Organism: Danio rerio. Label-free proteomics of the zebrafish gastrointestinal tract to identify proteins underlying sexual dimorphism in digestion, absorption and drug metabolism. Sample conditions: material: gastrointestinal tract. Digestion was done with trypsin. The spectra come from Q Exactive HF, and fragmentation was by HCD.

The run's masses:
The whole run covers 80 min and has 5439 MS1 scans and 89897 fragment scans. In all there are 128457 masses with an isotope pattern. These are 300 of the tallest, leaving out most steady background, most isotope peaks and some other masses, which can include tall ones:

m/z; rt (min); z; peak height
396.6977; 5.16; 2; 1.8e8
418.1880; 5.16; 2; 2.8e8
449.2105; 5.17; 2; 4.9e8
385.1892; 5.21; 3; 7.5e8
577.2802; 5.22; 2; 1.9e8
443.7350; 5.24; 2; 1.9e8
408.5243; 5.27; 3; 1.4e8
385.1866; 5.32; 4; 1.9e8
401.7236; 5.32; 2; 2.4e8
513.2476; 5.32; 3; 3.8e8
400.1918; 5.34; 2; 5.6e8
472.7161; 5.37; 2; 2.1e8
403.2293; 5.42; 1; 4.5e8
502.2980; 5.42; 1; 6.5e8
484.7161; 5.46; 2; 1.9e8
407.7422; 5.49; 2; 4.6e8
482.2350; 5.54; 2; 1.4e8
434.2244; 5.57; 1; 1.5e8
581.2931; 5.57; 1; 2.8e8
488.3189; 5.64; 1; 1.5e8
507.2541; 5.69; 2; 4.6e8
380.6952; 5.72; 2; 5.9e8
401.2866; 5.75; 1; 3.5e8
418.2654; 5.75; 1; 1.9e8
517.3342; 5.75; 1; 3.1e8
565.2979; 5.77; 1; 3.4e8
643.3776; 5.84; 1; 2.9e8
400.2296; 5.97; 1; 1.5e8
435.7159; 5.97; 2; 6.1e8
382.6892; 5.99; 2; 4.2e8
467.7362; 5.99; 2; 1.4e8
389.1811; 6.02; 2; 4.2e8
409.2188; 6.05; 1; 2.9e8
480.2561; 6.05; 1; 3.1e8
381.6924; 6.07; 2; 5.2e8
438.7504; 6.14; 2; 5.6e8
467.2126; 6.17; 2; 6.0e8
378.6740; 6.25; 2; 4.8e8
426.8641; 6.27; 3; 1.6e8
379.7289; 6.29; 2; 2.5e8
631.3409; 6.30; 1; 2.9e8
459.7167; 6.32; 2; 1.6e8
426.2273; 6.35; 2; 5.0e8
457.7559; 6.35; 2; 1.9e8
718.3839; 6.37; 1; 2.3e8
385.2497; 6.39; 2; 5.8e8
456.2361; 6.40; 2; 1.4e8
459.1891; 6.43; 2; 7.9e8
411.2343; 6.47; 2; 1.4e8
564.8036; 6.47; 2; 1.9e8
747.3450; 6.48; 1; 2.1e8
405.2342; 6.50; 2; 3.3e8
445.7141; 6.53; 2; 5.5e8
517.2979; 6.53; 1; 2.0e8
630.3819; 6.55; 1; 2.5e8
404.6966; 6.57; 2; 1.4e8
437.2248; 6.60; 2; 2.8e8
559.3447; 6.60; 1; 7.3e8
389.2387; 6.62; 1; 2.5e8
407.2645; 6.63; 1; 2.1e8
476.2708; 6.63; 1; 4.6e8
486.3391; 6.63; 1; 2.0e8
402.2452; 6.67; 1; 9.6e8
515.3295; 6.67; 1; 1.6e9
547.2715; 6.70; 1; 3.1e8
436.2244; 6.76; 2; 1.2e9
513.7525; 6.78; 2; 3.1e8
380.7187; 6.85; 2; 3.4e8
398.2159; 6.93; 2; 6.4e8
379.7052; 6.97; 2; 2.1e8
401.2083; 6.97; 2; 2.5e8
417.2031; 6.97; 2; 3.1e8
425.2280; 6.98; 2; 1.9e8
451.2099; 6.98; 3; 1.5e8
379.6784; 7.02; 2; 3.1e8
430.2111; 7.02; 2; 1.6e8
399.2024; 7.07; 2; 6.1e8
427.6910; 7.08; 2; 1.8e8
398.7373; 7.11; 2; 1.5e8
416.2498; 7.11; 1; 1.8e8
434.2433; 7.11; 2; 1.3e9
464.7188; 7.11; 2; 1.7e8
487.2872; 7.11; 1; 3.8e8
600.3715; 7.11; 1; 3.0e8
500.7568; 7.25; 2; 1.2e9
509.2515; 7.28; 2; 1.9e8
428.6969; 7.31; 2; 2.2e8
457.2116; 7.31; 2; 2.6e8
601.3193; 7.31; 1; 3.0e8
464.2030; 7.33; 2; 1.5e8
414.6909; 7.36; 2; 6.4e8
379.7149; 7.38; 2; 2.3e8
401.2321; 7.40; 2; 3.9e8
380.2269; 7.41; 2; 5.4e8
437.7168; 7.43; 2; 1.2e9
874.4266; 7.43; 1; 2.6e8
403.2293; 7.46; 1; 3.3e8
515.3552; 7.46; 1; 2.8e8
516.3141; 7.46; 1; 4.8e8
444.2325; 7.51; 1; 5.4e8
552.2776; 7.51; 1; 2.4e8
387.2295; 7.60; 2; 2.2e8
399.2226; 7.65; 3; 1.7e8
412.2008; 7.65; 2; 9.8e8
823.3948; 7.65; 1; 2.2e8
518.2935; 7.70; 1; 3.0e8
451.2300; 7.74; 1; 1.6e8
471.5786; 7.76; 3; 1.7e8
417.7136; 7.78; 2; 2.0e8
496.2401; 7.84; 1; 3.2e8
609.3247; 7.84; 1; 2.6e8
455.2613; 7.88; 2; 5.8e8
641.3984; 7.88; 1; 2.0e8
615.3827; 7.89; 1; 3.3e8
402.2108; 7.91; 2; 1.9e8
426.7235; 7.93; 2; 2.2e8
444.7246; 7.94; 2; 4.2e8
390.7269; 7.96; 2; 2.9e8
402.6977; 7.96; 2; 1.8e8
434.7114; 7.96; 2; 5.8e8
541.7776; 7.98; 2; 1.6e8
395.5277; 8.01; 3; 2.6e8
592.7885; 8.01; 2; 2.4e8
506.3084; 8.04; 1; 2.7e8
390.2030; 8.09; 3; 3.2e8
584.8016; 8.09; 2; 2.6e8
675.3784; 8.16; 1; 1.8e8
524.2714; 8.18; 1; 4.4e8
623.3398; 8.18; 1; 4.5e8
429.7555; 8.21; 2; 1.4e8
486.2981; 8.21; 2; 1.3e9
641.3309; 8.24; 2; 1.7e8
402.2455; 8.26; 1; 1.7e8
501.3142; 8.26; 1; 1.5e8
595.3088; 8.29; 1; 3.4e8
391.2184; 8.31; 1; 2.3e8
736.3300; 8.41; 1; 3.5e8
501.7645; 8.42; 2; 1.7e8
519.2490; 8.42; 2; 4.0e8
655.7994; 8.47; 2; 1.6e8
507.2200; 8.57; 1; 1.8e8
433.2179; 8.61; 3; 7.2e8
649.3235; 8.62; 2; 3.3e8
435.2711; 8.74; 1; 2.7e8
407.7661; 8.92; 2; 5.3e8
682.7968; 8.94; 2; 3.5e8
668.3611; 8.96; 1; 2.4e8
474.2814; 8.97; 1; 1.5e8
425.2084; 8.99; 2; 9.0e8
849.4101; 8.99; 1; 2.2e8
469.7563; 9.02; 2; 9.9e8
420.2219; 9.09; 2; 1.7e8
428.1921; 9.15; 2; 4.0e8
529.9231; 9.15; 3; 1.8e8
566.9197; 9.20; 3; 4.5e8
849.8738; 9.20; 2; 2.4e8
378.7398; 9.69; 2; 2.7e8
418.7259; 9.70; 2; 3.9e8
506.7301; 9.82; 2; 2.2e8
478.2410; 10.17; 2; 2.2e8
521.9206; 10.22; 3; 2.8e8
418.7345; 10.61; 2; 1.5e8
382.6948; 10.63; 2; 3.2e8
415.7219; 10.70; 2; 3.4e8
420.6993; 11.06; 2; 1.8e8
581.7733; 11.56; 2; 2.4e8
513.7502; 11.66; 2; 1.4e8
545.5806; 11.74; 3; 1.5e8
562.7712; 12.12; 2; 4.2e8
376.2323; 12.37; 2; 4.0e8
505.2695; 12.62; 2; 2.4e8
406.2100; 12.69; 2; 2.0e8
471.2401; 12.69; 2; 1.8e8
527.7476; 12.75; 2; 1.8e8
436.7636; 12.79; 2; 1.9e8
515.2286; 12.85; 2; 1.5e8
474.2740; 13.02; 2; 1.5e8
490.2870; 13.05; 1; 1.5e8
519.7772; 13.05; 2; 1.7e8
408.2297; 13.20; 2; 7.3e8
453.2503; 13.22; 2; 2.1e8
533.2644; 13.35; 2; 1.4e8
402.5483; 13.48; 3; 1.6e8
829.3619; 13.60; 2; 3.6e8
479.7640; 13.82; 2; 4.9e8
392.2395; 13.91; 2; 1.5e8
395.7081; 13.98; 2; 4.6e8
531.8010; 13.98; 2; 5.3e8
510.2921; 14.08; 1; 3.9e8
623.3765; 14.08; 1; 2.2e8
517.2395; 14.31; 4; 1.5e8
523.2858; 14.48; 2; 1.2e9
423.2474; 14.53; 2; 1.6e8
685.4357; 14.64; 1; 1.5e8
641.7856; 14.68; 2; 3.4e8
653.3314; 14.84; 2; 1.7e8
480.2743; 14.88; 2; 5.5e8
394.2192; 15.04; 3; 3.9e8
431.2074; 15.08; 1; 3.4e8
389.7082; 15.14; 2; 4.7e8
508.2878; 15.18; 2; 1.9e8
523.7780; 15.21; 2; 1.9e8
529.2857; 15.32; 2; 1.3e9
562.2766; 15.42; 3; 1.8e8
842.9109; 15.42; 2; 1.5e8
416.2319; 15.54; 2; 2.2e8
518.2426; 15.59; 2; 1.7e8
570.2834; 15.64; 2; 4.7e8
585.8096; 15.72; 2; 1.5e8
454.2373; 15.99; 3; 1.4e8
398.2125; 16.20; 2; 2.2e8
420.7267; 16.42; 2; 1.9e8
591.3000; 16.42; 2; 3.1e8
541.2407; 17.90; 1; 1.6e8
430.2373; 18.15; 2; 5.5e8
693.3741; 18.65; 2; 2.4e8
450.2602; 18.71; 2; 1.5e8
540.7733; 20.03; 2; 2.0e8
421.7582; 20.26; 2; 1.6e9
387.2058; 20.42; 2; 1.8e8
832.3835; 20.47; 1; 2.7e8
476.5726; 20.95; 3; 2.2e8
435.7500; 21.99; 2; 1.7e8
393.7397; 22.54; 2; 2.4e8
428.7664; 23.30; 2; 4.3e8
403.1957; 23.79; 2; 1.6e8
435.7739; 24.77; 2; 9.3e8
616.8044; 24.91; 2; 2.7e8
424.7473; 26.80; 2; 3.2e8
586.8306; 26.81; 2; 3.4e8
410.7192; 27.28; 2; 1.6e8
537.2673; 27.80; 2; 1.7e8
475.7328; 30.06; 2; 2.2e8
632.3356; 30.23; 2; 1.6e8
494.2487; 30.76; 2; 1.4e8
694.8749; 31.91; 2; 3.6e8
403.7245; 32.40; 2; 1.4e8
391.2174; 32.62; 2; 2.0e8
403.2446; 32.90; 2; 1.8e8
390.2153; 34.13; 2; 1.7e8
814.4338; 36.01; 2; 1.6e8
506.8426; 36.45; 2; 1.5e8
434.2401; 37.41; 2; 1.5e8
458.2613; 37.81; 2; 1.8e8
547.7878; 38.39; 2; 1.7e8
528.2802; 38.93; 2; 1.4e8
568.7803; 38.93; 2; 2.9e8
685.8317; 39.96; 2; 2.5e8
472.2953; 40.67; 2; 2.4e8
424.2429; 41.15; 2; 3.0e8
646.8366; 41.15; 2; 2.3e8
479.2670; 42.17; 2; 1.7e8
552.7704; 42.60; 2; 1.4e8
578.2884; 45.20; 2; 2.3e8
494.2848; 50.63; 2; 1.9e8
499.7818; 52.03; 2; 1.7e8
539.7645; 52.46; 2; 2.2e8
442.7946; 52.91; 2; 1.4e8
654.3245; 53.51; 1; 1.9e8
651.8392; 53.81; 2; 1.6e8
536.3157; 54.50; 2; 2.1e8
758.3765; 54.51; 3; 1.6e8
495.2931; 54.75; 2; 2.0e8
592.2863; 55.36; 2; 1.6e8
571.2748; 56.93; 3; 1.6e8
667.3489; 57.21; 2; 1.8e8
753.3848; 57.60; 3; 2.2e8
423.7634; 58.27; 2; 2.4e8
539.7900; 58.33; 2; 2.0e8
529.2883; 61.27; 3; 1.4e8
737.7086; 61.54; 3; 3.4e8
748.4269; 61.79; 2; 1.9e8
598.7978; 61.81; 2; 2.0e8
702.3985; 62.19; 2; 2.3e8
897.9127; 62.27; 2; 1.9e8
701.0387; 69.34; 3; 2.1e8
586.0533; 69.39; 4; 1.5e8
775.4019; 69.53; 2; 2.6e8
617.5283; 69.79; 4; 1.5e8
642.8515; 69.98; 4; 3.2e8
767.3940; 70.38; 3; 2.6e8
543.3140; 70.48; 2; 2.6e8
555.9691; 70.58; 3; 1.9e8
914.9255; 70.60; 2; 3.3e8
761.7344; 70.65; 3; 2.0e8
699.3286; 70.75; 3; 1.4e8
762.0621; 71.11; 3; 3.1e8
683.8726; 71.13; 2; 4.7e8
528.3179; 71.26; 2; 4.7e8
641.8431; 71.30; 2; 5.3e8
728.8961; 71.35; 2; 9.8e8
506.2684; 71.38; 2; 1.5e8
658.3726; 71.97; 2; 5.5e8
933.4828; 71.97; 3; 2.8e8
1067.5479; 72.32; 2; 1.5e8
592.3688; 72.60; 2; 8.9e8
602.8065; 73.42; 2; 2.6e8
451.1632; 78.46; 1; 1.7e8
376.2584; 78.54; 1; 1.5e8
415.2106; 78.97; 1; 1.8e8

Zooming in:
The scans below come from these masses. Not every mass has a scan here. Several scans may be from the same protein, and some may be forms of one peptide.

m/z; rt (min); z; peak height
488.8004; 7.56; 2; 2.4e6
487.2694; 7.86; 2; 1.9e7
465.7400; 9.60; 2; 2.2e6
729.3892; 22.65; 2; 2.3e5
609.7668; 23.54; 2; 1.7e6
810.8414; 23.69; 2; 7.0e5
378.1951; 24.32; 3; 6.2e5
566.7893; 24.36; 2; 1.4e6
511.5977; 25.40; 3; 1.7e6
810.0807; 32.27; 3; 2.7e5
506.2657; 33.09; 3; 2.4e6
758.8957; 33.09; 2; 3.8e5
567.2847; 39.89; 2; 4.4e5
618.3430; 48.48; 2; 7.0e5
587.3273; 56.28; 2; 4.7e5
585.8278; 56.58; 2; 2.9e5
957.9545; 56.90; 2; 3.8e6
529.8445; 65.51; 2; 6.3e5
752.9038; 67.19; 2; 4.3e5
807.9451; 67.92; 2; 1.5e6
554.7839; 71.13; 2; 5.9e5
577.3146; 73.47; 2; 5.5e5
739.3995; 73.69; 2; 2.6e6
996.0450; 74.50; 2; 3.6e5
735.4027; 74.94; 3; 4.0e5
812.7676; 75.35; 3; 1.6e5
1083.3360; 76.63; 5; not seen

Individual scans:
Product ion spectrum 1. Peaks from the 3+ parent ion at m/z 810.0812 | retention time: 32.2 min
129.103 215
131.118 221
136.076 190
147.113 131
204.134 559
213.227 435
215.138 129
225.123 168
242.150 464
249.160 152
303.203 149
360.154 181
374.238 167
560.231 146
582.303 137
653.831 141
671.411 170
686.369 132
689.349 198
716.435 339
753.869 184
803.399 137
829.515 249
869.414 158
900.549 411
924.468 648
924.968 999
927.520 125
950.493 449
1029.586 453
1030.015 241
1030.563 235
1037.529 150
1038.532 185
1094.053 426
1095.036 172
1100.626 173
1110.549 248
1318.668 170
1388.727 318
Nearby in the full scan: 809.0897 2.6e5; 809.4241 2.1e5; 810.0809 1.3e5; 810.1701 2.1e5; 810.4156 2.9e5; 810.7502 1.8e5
Best match: LQESAPNRVDPFM(ox)ANAPAEVKK
ID confidence: good, 90%
Could also be: nothing close
Source protein: Translationally-controlled tumor protein homolog (tpt1, Q9DGK4)
Identified fragments: 129.103 = y1-H2O; 147.113 = y1; 225.123 = b2-NH3; 242.150 = b2; 360.154 = internal-DPF; 582.303 = internal-PNRVD; 671.411 = y6; 927.520 = y9; 950.493 = y17 2+; 1094.053 = y20 2+; 1110.549 = b10; 1318.668 = y12

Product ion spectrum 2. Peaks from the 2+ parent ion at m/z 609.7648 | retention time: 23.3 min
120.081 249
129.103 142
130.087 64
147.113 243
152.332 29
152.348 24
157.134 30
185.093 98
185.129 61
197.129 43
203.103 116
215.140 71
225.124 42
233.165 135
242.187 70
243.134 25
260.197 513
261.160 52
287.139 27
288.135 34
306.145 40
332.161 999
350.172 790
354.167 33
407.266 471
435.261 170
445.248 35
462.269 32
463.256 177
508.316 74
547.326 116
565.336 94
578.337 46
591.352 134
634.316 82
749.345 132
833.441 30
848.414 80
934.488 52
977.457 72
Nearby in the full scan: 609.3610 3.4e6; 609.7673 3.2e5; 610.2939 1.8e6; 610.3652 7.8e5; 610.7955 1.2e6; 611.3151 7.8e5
Best match: no peptide assigned
Seems to contain ions of: ELEVDGDVTSR, charge 2, m/z 610.29; its peaks: 243.134 = b2; 462.269 = y4; 634.316 = y6; 749.345 = y7; 848.414 = y8; 977.457 = y9

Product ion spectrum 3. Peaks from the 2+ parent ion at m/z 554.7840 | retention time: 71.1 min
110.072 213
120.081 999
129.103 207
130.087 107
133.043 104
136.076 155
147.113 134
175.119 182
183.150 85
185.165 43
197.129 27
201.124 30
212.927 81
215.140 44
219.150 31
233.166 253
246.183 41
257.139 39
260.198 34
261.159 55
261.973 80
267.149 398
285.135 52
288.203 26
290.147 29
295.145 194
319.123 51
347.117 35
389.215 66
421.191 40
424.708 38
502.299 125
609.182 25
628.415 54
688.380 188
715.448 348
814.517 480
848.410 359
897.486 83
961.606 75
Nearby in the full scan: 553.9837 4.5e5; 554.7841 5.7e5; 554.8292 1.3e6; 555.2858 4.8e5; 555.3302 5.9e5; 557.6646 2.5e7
Best match: FLC(cam)WLVDR
ID confidence: firm, 99%
Could also be: nothing close
Source protein: E3 ubiquitin-protein ligase listerin isoform X1 (ltn1, A0AC58GM57)
Identified fragments: 120.081 = imm F; 133.043 = imm C(cam); 175.119 = y1; 233.166 = a2; 261.159 = b2; 290.147 = y2; 319.123 = internal-C(cam)W-CO; 347.117 = internal-C(cam)W; 389.215 = y3; 421.191 = b3; 424.708 = y6 2+; 502.299 = y4; 688.380 = y5; 848.410 = y6

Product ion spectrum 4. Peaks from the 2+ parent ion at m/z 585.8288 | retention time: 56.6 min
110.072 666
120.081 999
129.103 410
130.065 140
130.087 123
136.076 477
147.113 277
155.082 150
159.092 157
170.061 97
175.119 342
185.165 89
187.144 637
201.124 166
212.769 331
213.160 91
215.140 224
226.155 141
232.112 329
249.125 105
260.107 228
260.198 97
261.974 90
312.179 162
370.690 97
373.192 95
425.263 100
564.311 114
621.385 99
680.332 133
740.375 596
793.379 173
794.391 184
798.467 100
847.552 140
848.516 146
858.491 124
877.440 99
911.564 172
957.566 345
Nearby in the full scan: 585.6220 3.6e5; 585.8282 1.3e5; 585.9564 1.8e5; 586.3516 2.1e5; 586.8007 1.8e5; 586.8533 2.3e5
Best match: C(cam)VLIM(ox)LLHR
ID confidence: firm, 99%
Could also be: nothing close
Source protein: Alkylglycerol monooxygenase (agmo, Q6NYE4)
Identified fragments: 110.072 = imm H; 175.119 = y1; 232.112 = a2; 260.107 = b2; 312.179 = y2; 373.192 = b3; 425.263 = y3; 621.385 = y5-CH4SO; 798.467 = y6; 847.552 = y7-CH4SO

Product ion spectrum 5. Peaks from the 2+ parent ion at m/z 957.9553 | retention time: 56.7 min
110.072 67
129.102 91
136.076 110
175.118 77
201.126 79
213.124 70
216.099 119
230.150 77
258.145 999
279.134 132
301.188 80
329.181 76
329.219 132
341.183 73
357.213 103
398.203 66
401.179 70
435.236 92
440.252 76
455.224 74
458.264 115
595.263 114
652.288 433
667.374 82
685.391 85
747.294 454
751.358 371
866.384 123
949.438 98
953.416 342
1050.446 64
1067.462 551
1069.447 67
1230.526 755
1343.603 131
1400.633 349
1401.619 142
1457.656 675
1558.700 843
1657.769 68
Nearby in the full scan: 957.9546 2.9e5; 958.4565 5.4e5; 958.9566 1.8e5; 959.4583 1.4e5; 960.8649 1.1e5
Best match: ISGVTM(ox)EDAGQYIC(cam)RAK
ID confidence: tentative, 55%
Could also be: nothing close
Source protein: Obscurin-like protein 1a isoform X1 (obsl1a, A0A8M2BDK6), if the peptide is right
Identified fragments: 129.102 = y1-H2O; 136.076 = imm Y; 201.126 = b2; 230.150 = a3; 258.145 = b3; 329.219 = a4; 357.213 = b4; 440.252 = b5-H2O; 458.264 = b5; 949.438 = precursor-NH3 2+; 1457.656 = y12; 1558.700 = y13; 1657.769 = y14

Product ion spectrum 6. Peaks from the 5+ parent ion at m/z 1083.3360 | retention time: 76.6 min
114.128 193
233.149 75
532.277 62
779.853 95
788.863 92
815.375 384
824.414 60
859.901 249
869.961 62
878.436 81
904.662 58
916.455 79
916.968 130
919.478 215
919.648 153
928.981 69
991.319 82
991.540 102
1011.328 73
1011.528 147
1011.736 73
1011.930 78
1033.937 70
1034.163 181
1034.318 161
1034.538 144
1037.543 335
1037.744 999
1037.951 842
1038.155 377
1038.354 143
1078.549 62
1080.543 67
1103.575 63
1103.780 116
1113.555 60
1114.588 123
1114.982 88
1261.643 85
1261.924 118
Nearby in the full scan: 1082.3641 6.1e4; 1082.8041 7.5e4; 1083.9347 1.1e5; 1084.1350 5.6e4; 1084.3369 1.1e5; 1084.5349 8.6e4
Best match: unassigned

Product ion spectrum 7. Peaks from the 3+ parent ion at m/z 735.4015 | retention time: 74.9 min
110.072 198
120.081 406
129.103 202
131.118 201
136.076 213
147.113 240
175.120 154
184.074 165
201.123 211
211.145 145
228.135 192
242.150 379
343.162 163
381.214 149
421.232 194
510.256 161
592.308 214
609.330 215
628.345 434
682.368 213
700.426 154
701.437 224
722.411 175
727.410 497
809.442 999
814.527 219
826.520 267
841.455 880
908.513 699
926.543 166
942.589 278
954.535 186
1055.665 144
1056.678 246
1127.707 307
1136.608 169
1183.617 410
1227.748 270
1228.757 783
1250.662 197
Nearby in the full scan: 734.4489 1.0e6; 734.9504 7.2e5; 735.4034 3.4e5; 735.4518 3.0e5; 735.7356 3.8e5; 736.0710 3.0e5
Best match: SSRPTVVNINDLVSLVEAYK
ID confidence: firm, 99%
Could also be: nothing close
Source protein: Acyl-coenzyme A oxidase (acox1, F1R071)
Identified fragments: 129.103 = y1-H2O; 136.076 = imm Y; 147.113 = y1; 201.123 = internal-TV; 228.135 = internal-NI; 343.162 = internal-IND; 381.214 = y3; 421.232 = b8 2+; 510.256 = y4; 592.308 = b11 2+; 609.330 = y5; 628.345 = b6; 722.411 = y6; 727.410 = b7; 809.442 = y7; 841.455 = b8; 908.513 = y8; 926.543 = a9; 954.535 = b9; 1136.608 = y10; 1183.617 = b11; 1250.662 = y11

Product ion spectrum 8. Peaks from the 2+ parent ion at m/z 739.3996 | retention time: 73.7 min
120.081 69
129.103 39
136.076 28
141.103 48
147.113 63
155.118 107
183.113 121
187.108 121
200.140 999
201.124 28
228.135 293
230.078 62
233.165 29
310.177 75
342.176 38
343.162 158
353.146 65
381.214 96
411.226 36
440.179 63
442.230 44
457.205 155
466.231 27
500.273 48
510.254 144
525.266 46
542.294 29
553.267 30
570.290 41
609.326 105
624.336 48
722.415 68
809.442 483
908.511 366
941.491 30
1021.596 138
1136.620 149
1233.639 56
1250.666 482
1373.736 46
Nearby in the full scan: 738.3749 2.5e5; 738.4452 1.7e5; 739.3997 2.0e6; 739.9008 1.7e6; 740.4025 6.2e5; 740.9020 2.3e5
Against scan 7, the neutral mass is about 726.40 Da lighter. The peaks in common include scan 7's y3, y4, y5, y6, y7, y8, y10 and y11. Shifted by that mass: that scan's b9 to 228.135 (b2 here).
Best match: NINDLVSLVEAYK
ID confidence: firm, 99%
Could also be: nothing close
Source protein: Acyl-coenzyme A oxidase (acox1, F1R071)
Identified fragments: 129.103 = y1-H2O; 136.076 = imm Y; 147.113 = y1; 183.113 = internal-SL-H2O; 187.108 = internal-VS; 200.140 = a2; 201.124 = internal-SL; 228.135 = b2; 230.078 = internal-ND; 310.177 = y2; 342.176 = b3; 343.162 = internal-IND; 381.214 = y3; 440.179 = b4-NH3; 442.230 = internal-NDLV; 457.205 = b4; 510.254 = y4; 542.294 = a5; 553.267 = b5-NH3; 570.290 = b5; 609.326 = y5; 722.415 = y6; 809.442 = y7; 908.511 = y8; 1021.596 = y9; 1136.620 = y10; 1233.639 = y11-NH3; 1250.666 = y11

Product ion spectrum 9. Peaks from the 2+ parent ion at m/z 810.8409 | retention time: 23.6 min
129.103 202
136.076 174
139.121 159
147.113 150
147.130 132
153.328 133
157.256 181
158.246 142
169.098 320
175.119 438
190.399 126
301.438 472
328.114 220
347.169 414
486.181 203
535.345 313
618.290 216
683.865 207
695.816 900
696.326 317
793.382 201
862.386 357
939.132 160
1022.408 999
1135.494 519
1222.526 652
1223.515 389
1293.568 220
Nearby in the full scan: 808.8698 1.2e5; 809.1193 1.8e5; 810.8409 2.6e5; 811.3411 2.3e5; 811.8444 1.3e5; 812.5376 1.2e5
Best match: DDPASLC(cam)QQC(cam)VGDR
ID confidence: firm, 99%
Could also be: nothing close
Source protein: Serotransferrin (meltf, A0A8M3B3G9)
Identified fragments: 169.098 = internal-PA; 175.119 = y1; 328.114 = b3; 347.169 = y3; 486.181 = b5; 695.816 = y12 2+; 862.386 = y7; 1022.408 = y8; 1135.494 = y9; 1222.526 = y10; 1293.568 = y11

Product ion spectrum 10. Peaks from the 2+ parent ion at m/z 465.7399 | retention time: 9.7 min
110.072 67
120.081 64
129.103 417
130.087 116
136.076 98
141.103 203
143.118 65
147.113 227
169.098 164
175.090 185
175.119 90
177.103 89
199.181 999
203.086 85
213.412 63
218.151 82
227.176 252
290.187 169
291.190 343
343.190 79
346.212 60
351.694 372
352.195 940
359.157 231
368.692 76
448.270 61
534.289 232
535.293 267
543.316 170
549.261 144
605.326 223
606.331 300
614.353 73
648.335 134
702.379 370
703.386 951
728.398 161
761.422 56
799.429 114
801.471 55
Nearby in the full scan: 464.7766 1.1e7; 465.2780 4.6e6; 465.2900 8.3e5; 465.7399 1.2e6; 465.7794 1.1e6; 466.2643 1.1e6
Best match: MANAPAEVK
ID confidence: good, 90%
Could also be: nothing close
Source protein: Translationally-controlled tumor protein homolog (tpt1, Q9DGK4)
Identified fragments: 129.103 = y1-H2O; 130.087 = y1-NH3; 147.113 = y1; 175.090 = a2; 203.086 = b2; 543.316 = y5; 614.353 = y6; 728.398 = y7; 799.429 = y8

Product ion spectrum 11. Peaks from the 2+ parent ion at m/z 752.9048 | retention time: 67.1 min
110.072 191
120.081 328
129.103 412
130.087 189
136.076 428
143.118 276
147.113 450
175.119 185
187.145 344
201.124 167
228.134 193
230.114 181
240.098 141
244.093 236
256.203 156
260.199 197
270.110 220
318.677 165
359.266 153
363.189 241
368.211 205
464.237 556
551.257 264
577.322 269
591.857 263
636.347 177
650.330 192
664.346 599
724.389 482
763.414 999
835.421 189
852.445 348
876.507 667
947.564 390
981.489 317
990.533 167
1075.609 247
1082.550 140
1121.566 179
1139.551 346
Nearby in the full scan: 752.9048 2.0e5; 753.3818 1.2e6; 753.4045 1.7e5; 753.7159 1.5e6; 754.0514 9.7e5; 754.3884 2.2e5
Best match: EATQQAFEQLVLK
ID confidence: firm, 99%
Could also be: nothing close
Source protein: E3 ubiquitin-protein ligase listerin isoform X1 (ltn1, A0AC58GM57)
Identified fragments: 120.081 = imm F; 129.103 = y1-H2O; 130.087 = y1-NH3; 147.113 = y1; 260.199 = y2; 359.266 = y3; 876.507 = y7; 947.564 = y8; 1075.609 = y9
Looks chimeric with: LGEHNIVINEGTEQFITSEK, charge 3, m/z 753.38; its peaks: 363.189 = y3; 464.237 = y4; 551.257 = b5; 577.322 = y5; 664.346 = b6; 724.389 = y6; 763.414 = b7; 852.445 = y7; 981.489 = y8; 990.533 = b9

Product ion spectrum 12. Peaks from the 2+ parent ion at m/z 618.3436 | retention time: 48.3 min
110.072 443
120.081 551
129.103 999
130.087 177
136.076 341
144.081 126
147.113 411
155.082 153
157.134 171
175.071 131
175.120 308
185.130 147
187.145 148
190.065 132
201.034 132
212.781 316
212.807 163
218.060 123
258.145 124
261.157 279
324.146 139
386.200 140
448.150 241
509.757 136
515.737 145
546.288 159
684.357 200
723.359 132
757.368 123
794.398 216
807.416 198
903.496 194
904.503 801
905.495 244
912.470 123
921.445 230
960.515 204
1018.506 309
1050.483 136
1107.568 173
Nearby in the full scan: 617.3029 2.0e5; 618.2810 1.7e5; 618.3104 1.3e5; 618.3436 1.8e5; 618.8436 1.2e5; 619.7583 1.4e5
Best match: KFGSWLIEQK
ID confidence: good, 90%
Could also be: nothing close
Source protein: ABC-type xenobiotic transporter (abcb4, E7F1E3)
Identified fragments: 120.081 = imm F; 129.103 = y1-H2O; 130.087 = y1-NH3; 147.113 = y1; 258.145 = y2-NH3; 386.200 = y3-H2O; 903.496 = y7; 960.515 = y8; 1107.568 = y9

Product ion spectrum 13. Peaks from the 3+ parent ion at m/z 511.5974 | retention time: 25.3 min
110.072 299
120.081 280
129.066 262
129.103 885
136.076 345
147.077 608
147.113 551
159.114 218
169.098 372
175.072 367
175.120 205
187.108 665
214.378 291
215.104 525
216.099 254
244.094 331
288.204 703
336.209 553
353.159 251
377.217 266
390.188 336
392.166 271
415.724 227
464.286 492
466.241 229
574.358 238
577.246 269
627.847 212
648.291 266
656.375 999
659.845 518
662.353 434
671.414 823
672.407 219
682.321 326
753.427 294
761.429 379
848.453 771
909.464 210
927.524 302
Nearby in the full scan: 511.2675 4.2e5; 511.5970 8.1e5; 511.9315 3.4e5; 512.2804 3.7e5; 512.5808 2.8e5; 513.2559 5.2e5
Against scan 1, this peptide measures about 895.45 Da lighter. The peaks in common include scan 1's y1, y6 and y9. Moved by the same mass: that scan's b10 to 215.104 (b2 here).
Best match: VDPFM(ox)ANAPAEVKK
ID confidence: good, 90%
Could also be: nothing close
Source protein: Translationally-controlled tumor protein homolog (tpt1, Q9DGK4)
Identified fragments: 120.081 = imm F; 129.103 = y1-H2O; 147.113 = y1; 187.108 = a2; 215.104 = b2; 336.209 = y6 2+; 392.166 = internal-PFM(ox); 574.358 = y5; 577.246 = internal-PFM(ox)AN; 627.847 = y12-CH4SO 2+; 659.845 = y12 2+; 671.414 = y6; 927.524 = y9

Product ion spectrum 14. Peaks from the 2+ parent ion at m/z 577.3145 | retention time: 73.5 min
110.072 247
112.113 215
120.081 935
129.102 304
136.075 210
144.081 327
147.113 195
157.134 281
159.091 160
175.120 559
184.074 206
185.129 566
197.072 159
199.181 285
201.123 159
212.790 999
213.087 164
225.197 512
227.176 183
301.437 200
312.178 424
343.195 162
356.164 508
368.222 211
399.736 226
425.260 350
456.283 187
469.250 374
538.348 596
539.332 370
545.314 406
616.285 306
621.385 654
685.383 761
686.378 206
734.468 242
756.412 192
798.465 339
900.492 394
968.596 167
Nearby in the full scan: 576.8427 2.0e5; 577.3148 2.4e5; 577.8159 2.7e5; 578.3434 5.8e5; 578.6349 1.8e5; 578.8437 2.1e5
Relative to scan 4, this peptide measures about 17.03 Da lighter. The peaks in common include scan 4's y1, y2, y3 and y6. Moved by the same mass: that scan's b3 to 356.164.
Best match: C(pyrocam)VLIM(ox)LLHR
ID confidence: fair, 75%
Could also be: nothing close
Source protein: Alkylglycerol monooxygenase (agmo, Q6NYE4), if the peptide is right
Identified fragments: 110.072 = imm H; 175.120 = y1; 312.178 = y2; 343.195 = y5 2+; 356.164 = b3; 399.736 = y6 2+; 425.260 = y3; 456.283 = y7 2+; 469.250 = b4; 538.348 = y4; 545.314 = precursor-CH4SO 2+; 616.285 = b5; 621.385 = y5-CH4SO; 685.383 = y5; 734.468 = y6-CH4SO; 798.465 = y6

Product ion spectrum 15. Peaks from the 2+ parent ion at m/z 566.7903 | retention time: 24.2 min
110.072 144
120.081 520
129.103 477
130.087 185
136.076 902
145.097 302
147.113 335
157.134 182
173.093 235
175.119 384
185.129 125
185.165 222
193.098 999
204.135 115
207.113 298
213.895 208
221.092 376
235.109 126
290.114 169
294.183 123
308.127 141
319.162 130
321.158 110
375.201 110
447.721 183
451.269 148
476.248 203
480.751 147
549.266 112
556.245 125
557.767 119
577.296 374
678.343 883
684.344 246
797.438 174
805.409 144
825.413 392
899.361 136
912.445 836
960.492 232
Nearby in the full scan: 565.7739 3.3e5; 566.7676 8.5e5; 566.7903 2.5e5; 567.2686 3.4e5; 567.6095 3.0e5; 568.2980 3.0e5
Best match: TAYIKDYMK
ID confidence: firm, 99%
Could also be: nothing close
Source protein: Translationally-controlled tumor protein homolog (tpt1, Q9DGK4)
Identified fragments: 129.103 = y1-H2O; 130.087 = y1-NH3; 136.076 = imm Y; 145.097 = a2; 147.113 = y1; 173.093 = b2; 480.751 = y7 2+; 556.245 = y4; 684.344 = y5; 797.438 = y6; 960.492 = y7

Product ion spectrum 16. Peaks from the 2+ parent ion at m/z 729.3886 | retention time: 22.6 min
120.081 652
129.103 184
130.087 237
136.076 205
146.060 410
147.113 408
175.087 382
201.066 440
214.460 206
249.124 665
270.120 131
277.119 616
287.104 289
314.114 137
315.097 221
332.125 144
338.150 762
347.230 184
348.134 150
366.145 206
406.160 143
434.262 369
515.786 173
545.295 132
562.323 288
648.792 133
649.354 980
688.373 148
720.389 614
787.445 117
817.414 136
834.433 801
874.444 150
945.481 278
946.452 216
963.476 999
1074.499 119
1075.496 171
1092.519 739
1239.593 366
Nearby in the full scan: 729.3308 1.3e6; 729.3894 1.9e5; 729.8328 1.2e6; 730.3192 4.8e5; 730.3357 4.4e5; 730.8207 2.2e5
Best match: LAADTAQVQGATGVR
ID confidence: tentative, 60%
Could also be: NTSDVPGQRRSIK (speculative, 5%)
Different peptides fit this precursor.
Source protein: ABC-type xenobiotic transporter (abcb4, E7F1E3), if the peptide is right
Identified fragments for the leading candidate: 688.373 = y7; 720.389 = precursor-H2O 2+; 787.445 = y8

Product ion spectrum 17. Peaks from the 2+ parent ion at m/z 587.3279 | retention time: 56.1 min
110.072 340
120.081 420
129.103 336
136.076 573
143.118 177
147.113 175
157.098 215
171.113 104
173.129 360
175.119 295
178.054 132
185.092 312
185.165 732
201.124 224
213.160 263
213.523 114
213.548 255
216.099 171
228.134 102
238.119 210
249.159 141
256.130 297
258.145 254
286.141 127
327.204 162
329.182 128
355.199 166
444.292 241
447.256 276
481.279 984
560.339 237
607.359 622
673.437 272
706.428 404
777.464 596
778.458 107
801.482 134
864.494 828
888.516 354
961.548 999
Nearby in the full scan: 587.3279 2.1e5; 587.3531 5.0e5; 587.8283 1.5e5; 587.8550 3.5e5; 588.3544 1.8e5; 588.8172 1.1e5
Best match: DGLSQLITQAK
ID confidence: firm, 99%
Could also be: nothing close
Source protein: E3 ubiquitin-protein ligase listerin isoform X1 (ltn1, A0AC58GM57)
Identified fragments: 129.103 = y1-H2O; 147.113 = y1; 201.124 = y2-NH3; 258.145 = a3; 286.141 = b3; 329.182 = y3-NH3; 447.256 = y4; 560.339 = y5; 801.482 = y7; 888.516 = y8

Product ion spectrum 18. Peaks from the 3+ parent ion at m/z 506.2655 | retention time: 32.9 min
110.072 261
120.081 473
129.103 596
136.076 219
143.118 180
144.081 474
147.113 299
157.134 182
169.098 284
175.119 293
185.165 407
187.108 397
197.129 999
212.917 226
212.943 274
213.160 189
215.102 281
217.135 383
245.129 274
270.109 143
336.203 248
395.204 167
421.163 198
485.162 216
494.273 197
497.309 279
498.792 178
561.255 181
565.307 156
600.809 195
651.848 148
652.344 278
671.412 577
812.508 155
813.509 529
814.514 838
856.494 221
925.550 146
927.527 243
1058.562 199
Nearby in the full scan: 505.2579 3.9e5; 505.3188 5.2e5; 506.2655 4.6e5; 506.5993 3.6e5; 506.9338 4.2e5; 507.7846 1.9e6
Compared with scan 13, the neutral mass is about 16.00 Da lighter. Recurring here: that scan's b2, y1, y6, y6 2+ and y9. Moved by the same mass, divided by the ion's charge: that scan's y12 2+ to 651.848.
Best match: VDPFMANAPAEVKK
ID confidence: good, 90%
Could also be: nothing close
Source protein: Translationally-controlled tumor protein homolog (tpt1, Q9DGK4)
Identified fragments: 120.081 = imm F; 129.103 = y1-H2O; 147.113 = y1; 187.108 = a2; 215.102 = b2; 336.203 = y6 2+; 651.848 = y12 2+; 671.412 = y6; 856.494 = y8; 927.527 = y9; 1058.562 = y10

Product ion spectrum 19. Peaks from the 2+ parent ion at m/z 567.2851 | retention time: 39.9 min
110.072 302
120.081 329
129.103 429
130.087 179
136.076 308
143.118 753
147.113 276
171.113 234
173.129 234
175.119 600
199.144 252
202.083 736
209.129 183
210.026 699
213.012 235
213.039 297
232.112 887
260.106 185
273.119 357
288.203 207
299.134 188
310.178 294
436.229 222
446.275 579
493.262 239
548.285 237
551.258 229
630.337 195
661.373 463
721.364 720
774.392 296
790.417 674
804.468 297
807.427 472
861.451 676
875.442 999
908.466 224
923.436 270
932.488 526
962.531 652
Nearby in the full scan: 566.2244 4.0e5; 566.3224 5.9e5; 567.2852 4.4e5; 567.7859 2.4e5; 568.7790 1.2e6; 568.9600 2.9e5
Best match: SNAAELEMLR
ID confidence: firm, 99%
Could also be: nothing close
Source protein: Alkylglycerol monooxygenase (agmo, Q6NYE4)
Identified fragments: 175.119 = y1; 202.083 = b2; 273.119 = b3; 288.203 = y2; 548.285 = y4; 661.373 = y5; 790.417 = y6; 861.451 = y7; 932.488 = y8

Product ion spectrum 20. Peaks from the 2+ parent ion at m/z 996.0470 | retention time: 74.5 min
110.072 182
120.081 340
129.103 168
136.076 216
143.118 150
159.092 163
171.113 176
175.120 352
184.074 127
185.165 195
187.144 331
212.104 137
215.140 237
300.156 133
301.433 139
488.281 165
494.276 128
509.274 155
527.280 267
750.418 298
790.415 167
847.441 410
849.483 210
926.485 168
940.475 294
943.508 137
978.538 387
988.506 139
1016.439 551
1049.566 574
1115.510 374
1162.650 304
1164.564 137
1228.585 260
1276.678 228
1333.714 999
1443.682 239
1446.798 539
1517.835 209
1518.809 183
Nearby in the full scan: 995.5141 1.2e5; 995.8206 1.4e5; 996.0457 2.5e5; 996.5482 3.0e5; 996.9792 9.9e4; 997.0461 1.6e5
Best match: TITGTALGNLAEVYVEAIR
ID confidence: firm, 99%
Could also be: nothing close
Source protein: Guanylate-binding protein 2 (gbp2, E9QF26)
Identified fragments: 136.076 = imm Y; 143.118 = internal-LG-CO; 171.113 = internal-LG; 175.120 = y1; 187.144 = a2; 215.140 = b2; 300.156 = internal-AEV; 488.281 = y4; 527.280 = b6-H2O; 750.418 = y6; 849.483 = y7; 1049.566 = y9; 1162.650 = y10; 1333.714 = y12; 1446.798 = y13; 1517.835 = y14

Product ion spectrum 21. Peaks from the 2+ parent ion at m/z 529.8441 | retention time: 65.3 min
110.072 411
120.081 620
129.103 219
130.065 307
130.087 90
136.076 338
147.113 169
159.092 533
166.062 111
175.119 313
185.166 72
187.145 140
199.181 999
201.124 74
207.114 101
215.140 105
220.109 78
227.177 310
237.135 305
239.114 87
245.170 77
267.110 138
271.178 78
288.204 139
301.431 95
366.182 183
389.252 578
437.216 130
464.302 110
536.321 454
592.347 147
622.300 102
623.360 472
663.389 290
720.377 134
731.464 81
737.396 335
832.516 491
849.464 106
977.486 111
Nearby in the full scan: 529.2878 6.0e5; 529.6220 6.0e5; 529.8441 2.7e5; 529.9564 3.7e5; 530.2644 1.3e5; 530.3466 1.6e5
Best match: LLTSSLLALK
ID confidence: fair, 70%
Could also be: nothing close
Source protein: E3 ubiquitin-protein ligase listerin isoform X1 (ltn1, A0AC58GM57), if the peptide is right
Identified fragments: 129.103 = y1-H2O; 130.087 = y1-NH3; 147.113 = y1; 199.181 = a2; 227.177 = b2; 464.302 = y9-H2O 2+; 731.464 = y7; 832.516 = y8
Looks chimeric with: IIVHEAWNSFTIR, charge 3, m/z 529.29; its peaks: 175.119 = y1; 288.204 = y2; 389.252 = y3; 536.321 = y4; 592.347 = b5; 737.396 = y6; 849.464 = b7

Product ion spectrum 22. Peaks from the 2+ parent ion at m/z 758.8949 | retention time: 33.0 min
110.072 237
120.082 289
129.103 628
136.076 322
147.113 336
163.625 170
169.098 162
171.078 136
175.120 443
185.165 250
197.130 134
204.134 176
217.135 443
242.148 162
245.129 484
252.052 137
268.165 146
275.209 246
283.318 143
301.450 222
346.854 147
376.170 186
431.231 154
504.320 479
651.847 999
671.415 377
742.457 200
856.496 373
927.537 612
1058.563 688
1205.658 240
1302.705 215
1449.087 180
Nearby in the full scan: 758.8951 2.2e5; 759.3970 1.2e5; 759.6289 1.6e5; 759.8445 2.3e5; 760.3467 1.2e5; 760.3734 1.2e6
Same neutral mass as scan 18, in a different charge state and at about the same time. Recurring here: that scan's y1, y6, y8, y9, y10 and y12 2+.
Best match: VDPFMANAPAEVKK
ID confidence: firm, 99%
Could also be: nothing close
Source protein: Translationally-controlled tumor protein homolog (tpt1, Q9DGK4)
Identified fragments: 120.082 = imm F; 129.103 = y1-H2O; 147.113 = y1; 169.098 = internal-AP; 217.135 = internal-PF-CO; 245.129 = internal-PF; 275.209 = y2; 376.170 = internal-PFM; 651.847 = y12 2+; 671.415 = y6; 742.457 = y7; 856.496 = y8; 927.537 = y9; 1058.563 = y10; 1205.658 = y11; 1302.705 = y12

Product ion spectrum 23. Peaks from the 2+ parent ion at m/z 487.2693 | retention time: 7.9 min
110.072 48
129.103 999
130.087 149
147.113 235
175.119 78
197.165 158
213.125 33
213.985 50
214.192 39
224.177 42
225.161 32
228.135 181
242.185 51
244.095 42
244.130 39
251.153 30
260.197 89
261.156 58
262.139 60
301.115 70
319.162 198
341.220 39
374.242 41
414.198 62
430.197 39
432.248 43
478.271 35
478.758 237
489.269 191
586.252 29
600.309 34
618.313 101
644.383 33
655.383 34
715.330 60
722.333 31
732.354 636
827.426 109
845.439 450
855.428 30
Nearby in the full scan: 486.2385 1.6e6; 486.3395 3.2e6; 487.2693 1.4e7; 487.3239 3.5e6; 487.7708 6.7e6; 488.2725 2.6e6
Best match: KINEGIGDK
ID confidence: firm, 99%
Could also be: nothing close
Source protein: ABC-type xenobiotic transporter (abcb4, E7F1E3)
Identified fragments: 129.103 = y1-H2O; 130.087 = y1-NH3; 147.113 = y1; 214.192 = a2; 224.177 = b2-H2O; 225.161 = b2-NH3; 228.135 = internal-IN; 242.185 = b2; 244.095 = internal-NE; 244.130 = y2-H2O; 262.139 = y2; 301.115 = internal-NEG; 319.162 = y3; 414.198 = internal-INEG; 432.248 = y4; 478.271 = precursor-H2O 2+; 478.758 = precursor-NH3 2+; 489.269 = y5; 600.309 = y6-H2O; 618.313 = y6; 655.383 = b6; 715.330 = y7-NH3; 732.354 = y7; 827.426 = b8; 845.439 = y8

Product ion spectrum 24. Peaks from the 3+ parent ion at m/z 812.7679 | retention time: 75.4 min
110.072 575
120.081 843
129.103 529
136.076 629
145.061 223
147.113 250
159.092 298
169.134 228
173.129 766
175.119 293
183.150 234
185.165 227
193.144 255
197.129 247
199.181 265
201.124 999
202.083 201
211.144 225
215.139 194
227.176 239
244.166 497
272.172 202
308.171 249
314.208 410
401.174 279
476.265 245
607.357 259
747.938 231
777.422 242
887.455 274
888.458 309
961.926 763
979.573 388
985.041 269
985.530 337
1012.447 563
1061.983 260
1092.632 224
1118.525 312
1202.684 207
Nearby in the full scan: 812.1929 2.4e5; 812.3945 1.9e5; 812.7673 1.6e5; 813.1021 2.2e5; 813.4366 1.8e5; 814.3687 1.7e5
Best match: AVHSVLSTLALLYALHGVAQNSGD
ID confidence: speculative, 35%
Could also be: nothing close
Source protein: Acyl-coenzyme A oxidase (acox1, F1R071), if the peptide is right
Identified fragments: 110.072 = imm H; 136.076 = imm Y; 308.171 = b3; 476.265 = b5-H2O; 607.357 = b6; 777.422 = b8-H2O; 979.573 = b10; 1092.632 = b11

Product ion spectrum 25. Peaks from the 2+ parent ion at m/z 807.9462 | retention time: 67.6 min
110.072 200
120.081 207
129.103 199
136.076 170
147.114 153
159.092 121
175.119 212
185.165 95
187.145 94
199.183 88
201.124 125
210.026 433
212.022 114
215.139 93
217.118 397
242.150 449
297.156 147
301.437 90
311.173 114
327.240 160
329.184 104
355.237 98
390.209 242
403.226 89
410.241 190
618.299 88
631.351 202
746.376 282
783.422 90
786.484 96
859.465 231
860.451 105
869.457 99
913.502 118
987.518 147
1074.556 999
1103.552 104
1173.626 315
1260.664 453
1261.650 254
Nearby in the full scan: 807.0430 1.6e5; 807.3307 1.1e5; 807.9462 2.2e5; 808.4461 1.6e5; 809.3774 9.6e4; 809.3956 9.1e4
Best match: AGLLSVSQLDQISQR
ID confidence: firm, 99%
Could also be: nothing close
Source protein: Acyl-coenzyme A oxidase (acox1, F1R071)
Identified fragments: 175.119 = y1; 201.124 = internal-LS; 242.150 = b3; 311.173 = internal-SQL-H2O; 327.240 = a4; 329.184 = internal-SQL; 355.237 = b4; 390.209 = y3; 631.351 = y5; 746.376 = y6; 859.465 = y7; 987.518 = y8; 1074.556 = y9; 1173.626 = y10; 1260.664 = y11

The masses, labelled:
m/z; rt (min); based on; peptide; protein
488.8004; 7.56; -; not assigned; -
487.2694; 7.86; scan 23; KINEGIGDK; abcb4
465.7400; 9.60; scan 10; MANAPAEVK; tpt1
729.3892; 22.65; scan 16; LAADTAQVQGATGVR (uncertain); abcb4, if the peptide is right
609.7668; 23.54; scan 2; not assigned; -
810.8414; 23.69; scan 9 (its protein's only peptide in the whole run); DDPASLC(cam)QQC(cam)VGDR; meltf (rests on one peptide)
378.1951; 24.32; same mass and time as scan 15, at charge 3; TAYIKDYMK; tpt1
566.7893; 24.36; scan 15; TAYIKDYMK; tpt1
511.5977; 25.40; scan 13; VDPFM(ox)ANAPAEVKK; tpt1
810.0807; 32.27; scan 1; LQESAPNRVDPFM(ox)ANAPAEVKK; tpt1
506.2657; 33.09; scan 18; VDPFMANAPAEVKK; tpt1
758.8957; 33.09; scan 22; VDPFMANAPAEVKK; tpt1
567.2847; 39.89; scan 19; SNAAELEMLR; agmo
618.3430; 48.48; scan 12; KFGSWLIEQK; abcb4
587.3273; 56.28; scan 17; DGLSQLITQAK; ltn1
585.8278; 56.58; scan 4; C(cam)VLIM(ox)LLHR; agmo
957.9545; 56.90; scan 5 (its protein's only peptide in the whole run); ISGVTM(ox)EDAGQYIC(cam)RAK (uncertain); obsl1a, if the peptide is right (rests on one peptide)
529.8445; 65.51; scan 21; LLTSSLLALK (uncertain); ltn1, if the peptide is right
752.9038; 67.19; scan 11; EATQQAFEQLVLK; ltn1
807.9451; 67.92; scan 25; AGLLSVSQLDQISQR; acox1
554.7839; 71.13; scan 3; FLC(cam)WLVDR; ltn1
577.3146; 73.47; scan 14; C(pyrocam)VLIM(ox)LLHR (uncertain); agmo, if the peptide is right
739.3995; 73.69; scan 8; NINDLVSLVEAYK; acox1
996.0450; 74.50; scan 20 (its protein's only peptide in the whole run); TITGTALGNLAEVYVEAIR; gbp2 (rests on one peptide)
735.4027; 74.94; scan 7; SSRPTVVNINDLVSLVEAYK; acox1
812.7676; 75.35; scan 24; AVHSVLSTLALLYALHGVAQNSGD (only a guess); acox1, if the peptide is right
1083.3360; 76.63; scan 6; not assigned; -

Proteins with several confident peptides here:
- Scans 1, 10, 13, 15, 18 and 22: 4 peptides of Translationally-controlled tumor protein homolog (tpt1, Q9DGK4). These scans cover residues 88-96 and 102-123 of its 171 residues.
- Scans 3, 11 and 17: 3 peptides of E3 ubiquitin-protein ligase listerin isoform X1 (ltn1, A0AC58GM57). These scans cover residues 149-161, 275-285 and 1240-1247 of its 1776 residues. Scan 21 may belong here too.
- Scans 4 and 19: 2 peptides of Alkylglycerol monooxygenase (agmo, Q6NYE4). These scans cover residues 386-404 of its 446 residues. Scan 14 may belong here too.
- Scans 7, 8 and 25: 3 peptides of Acyl-coenzyme A oxidase (acox1, F1R071). These scans cover residues 468-487 and 576-590 of its 660 residues. Scan 24 may belong here too.
- Scans 12 and 23: 2 peptides of ABC-type xenobiotic transporter (abcb4, E7F1E3). These scans cover residues 186-194 and 956-965 of its 1275 residues. Scan 16 may belong here too.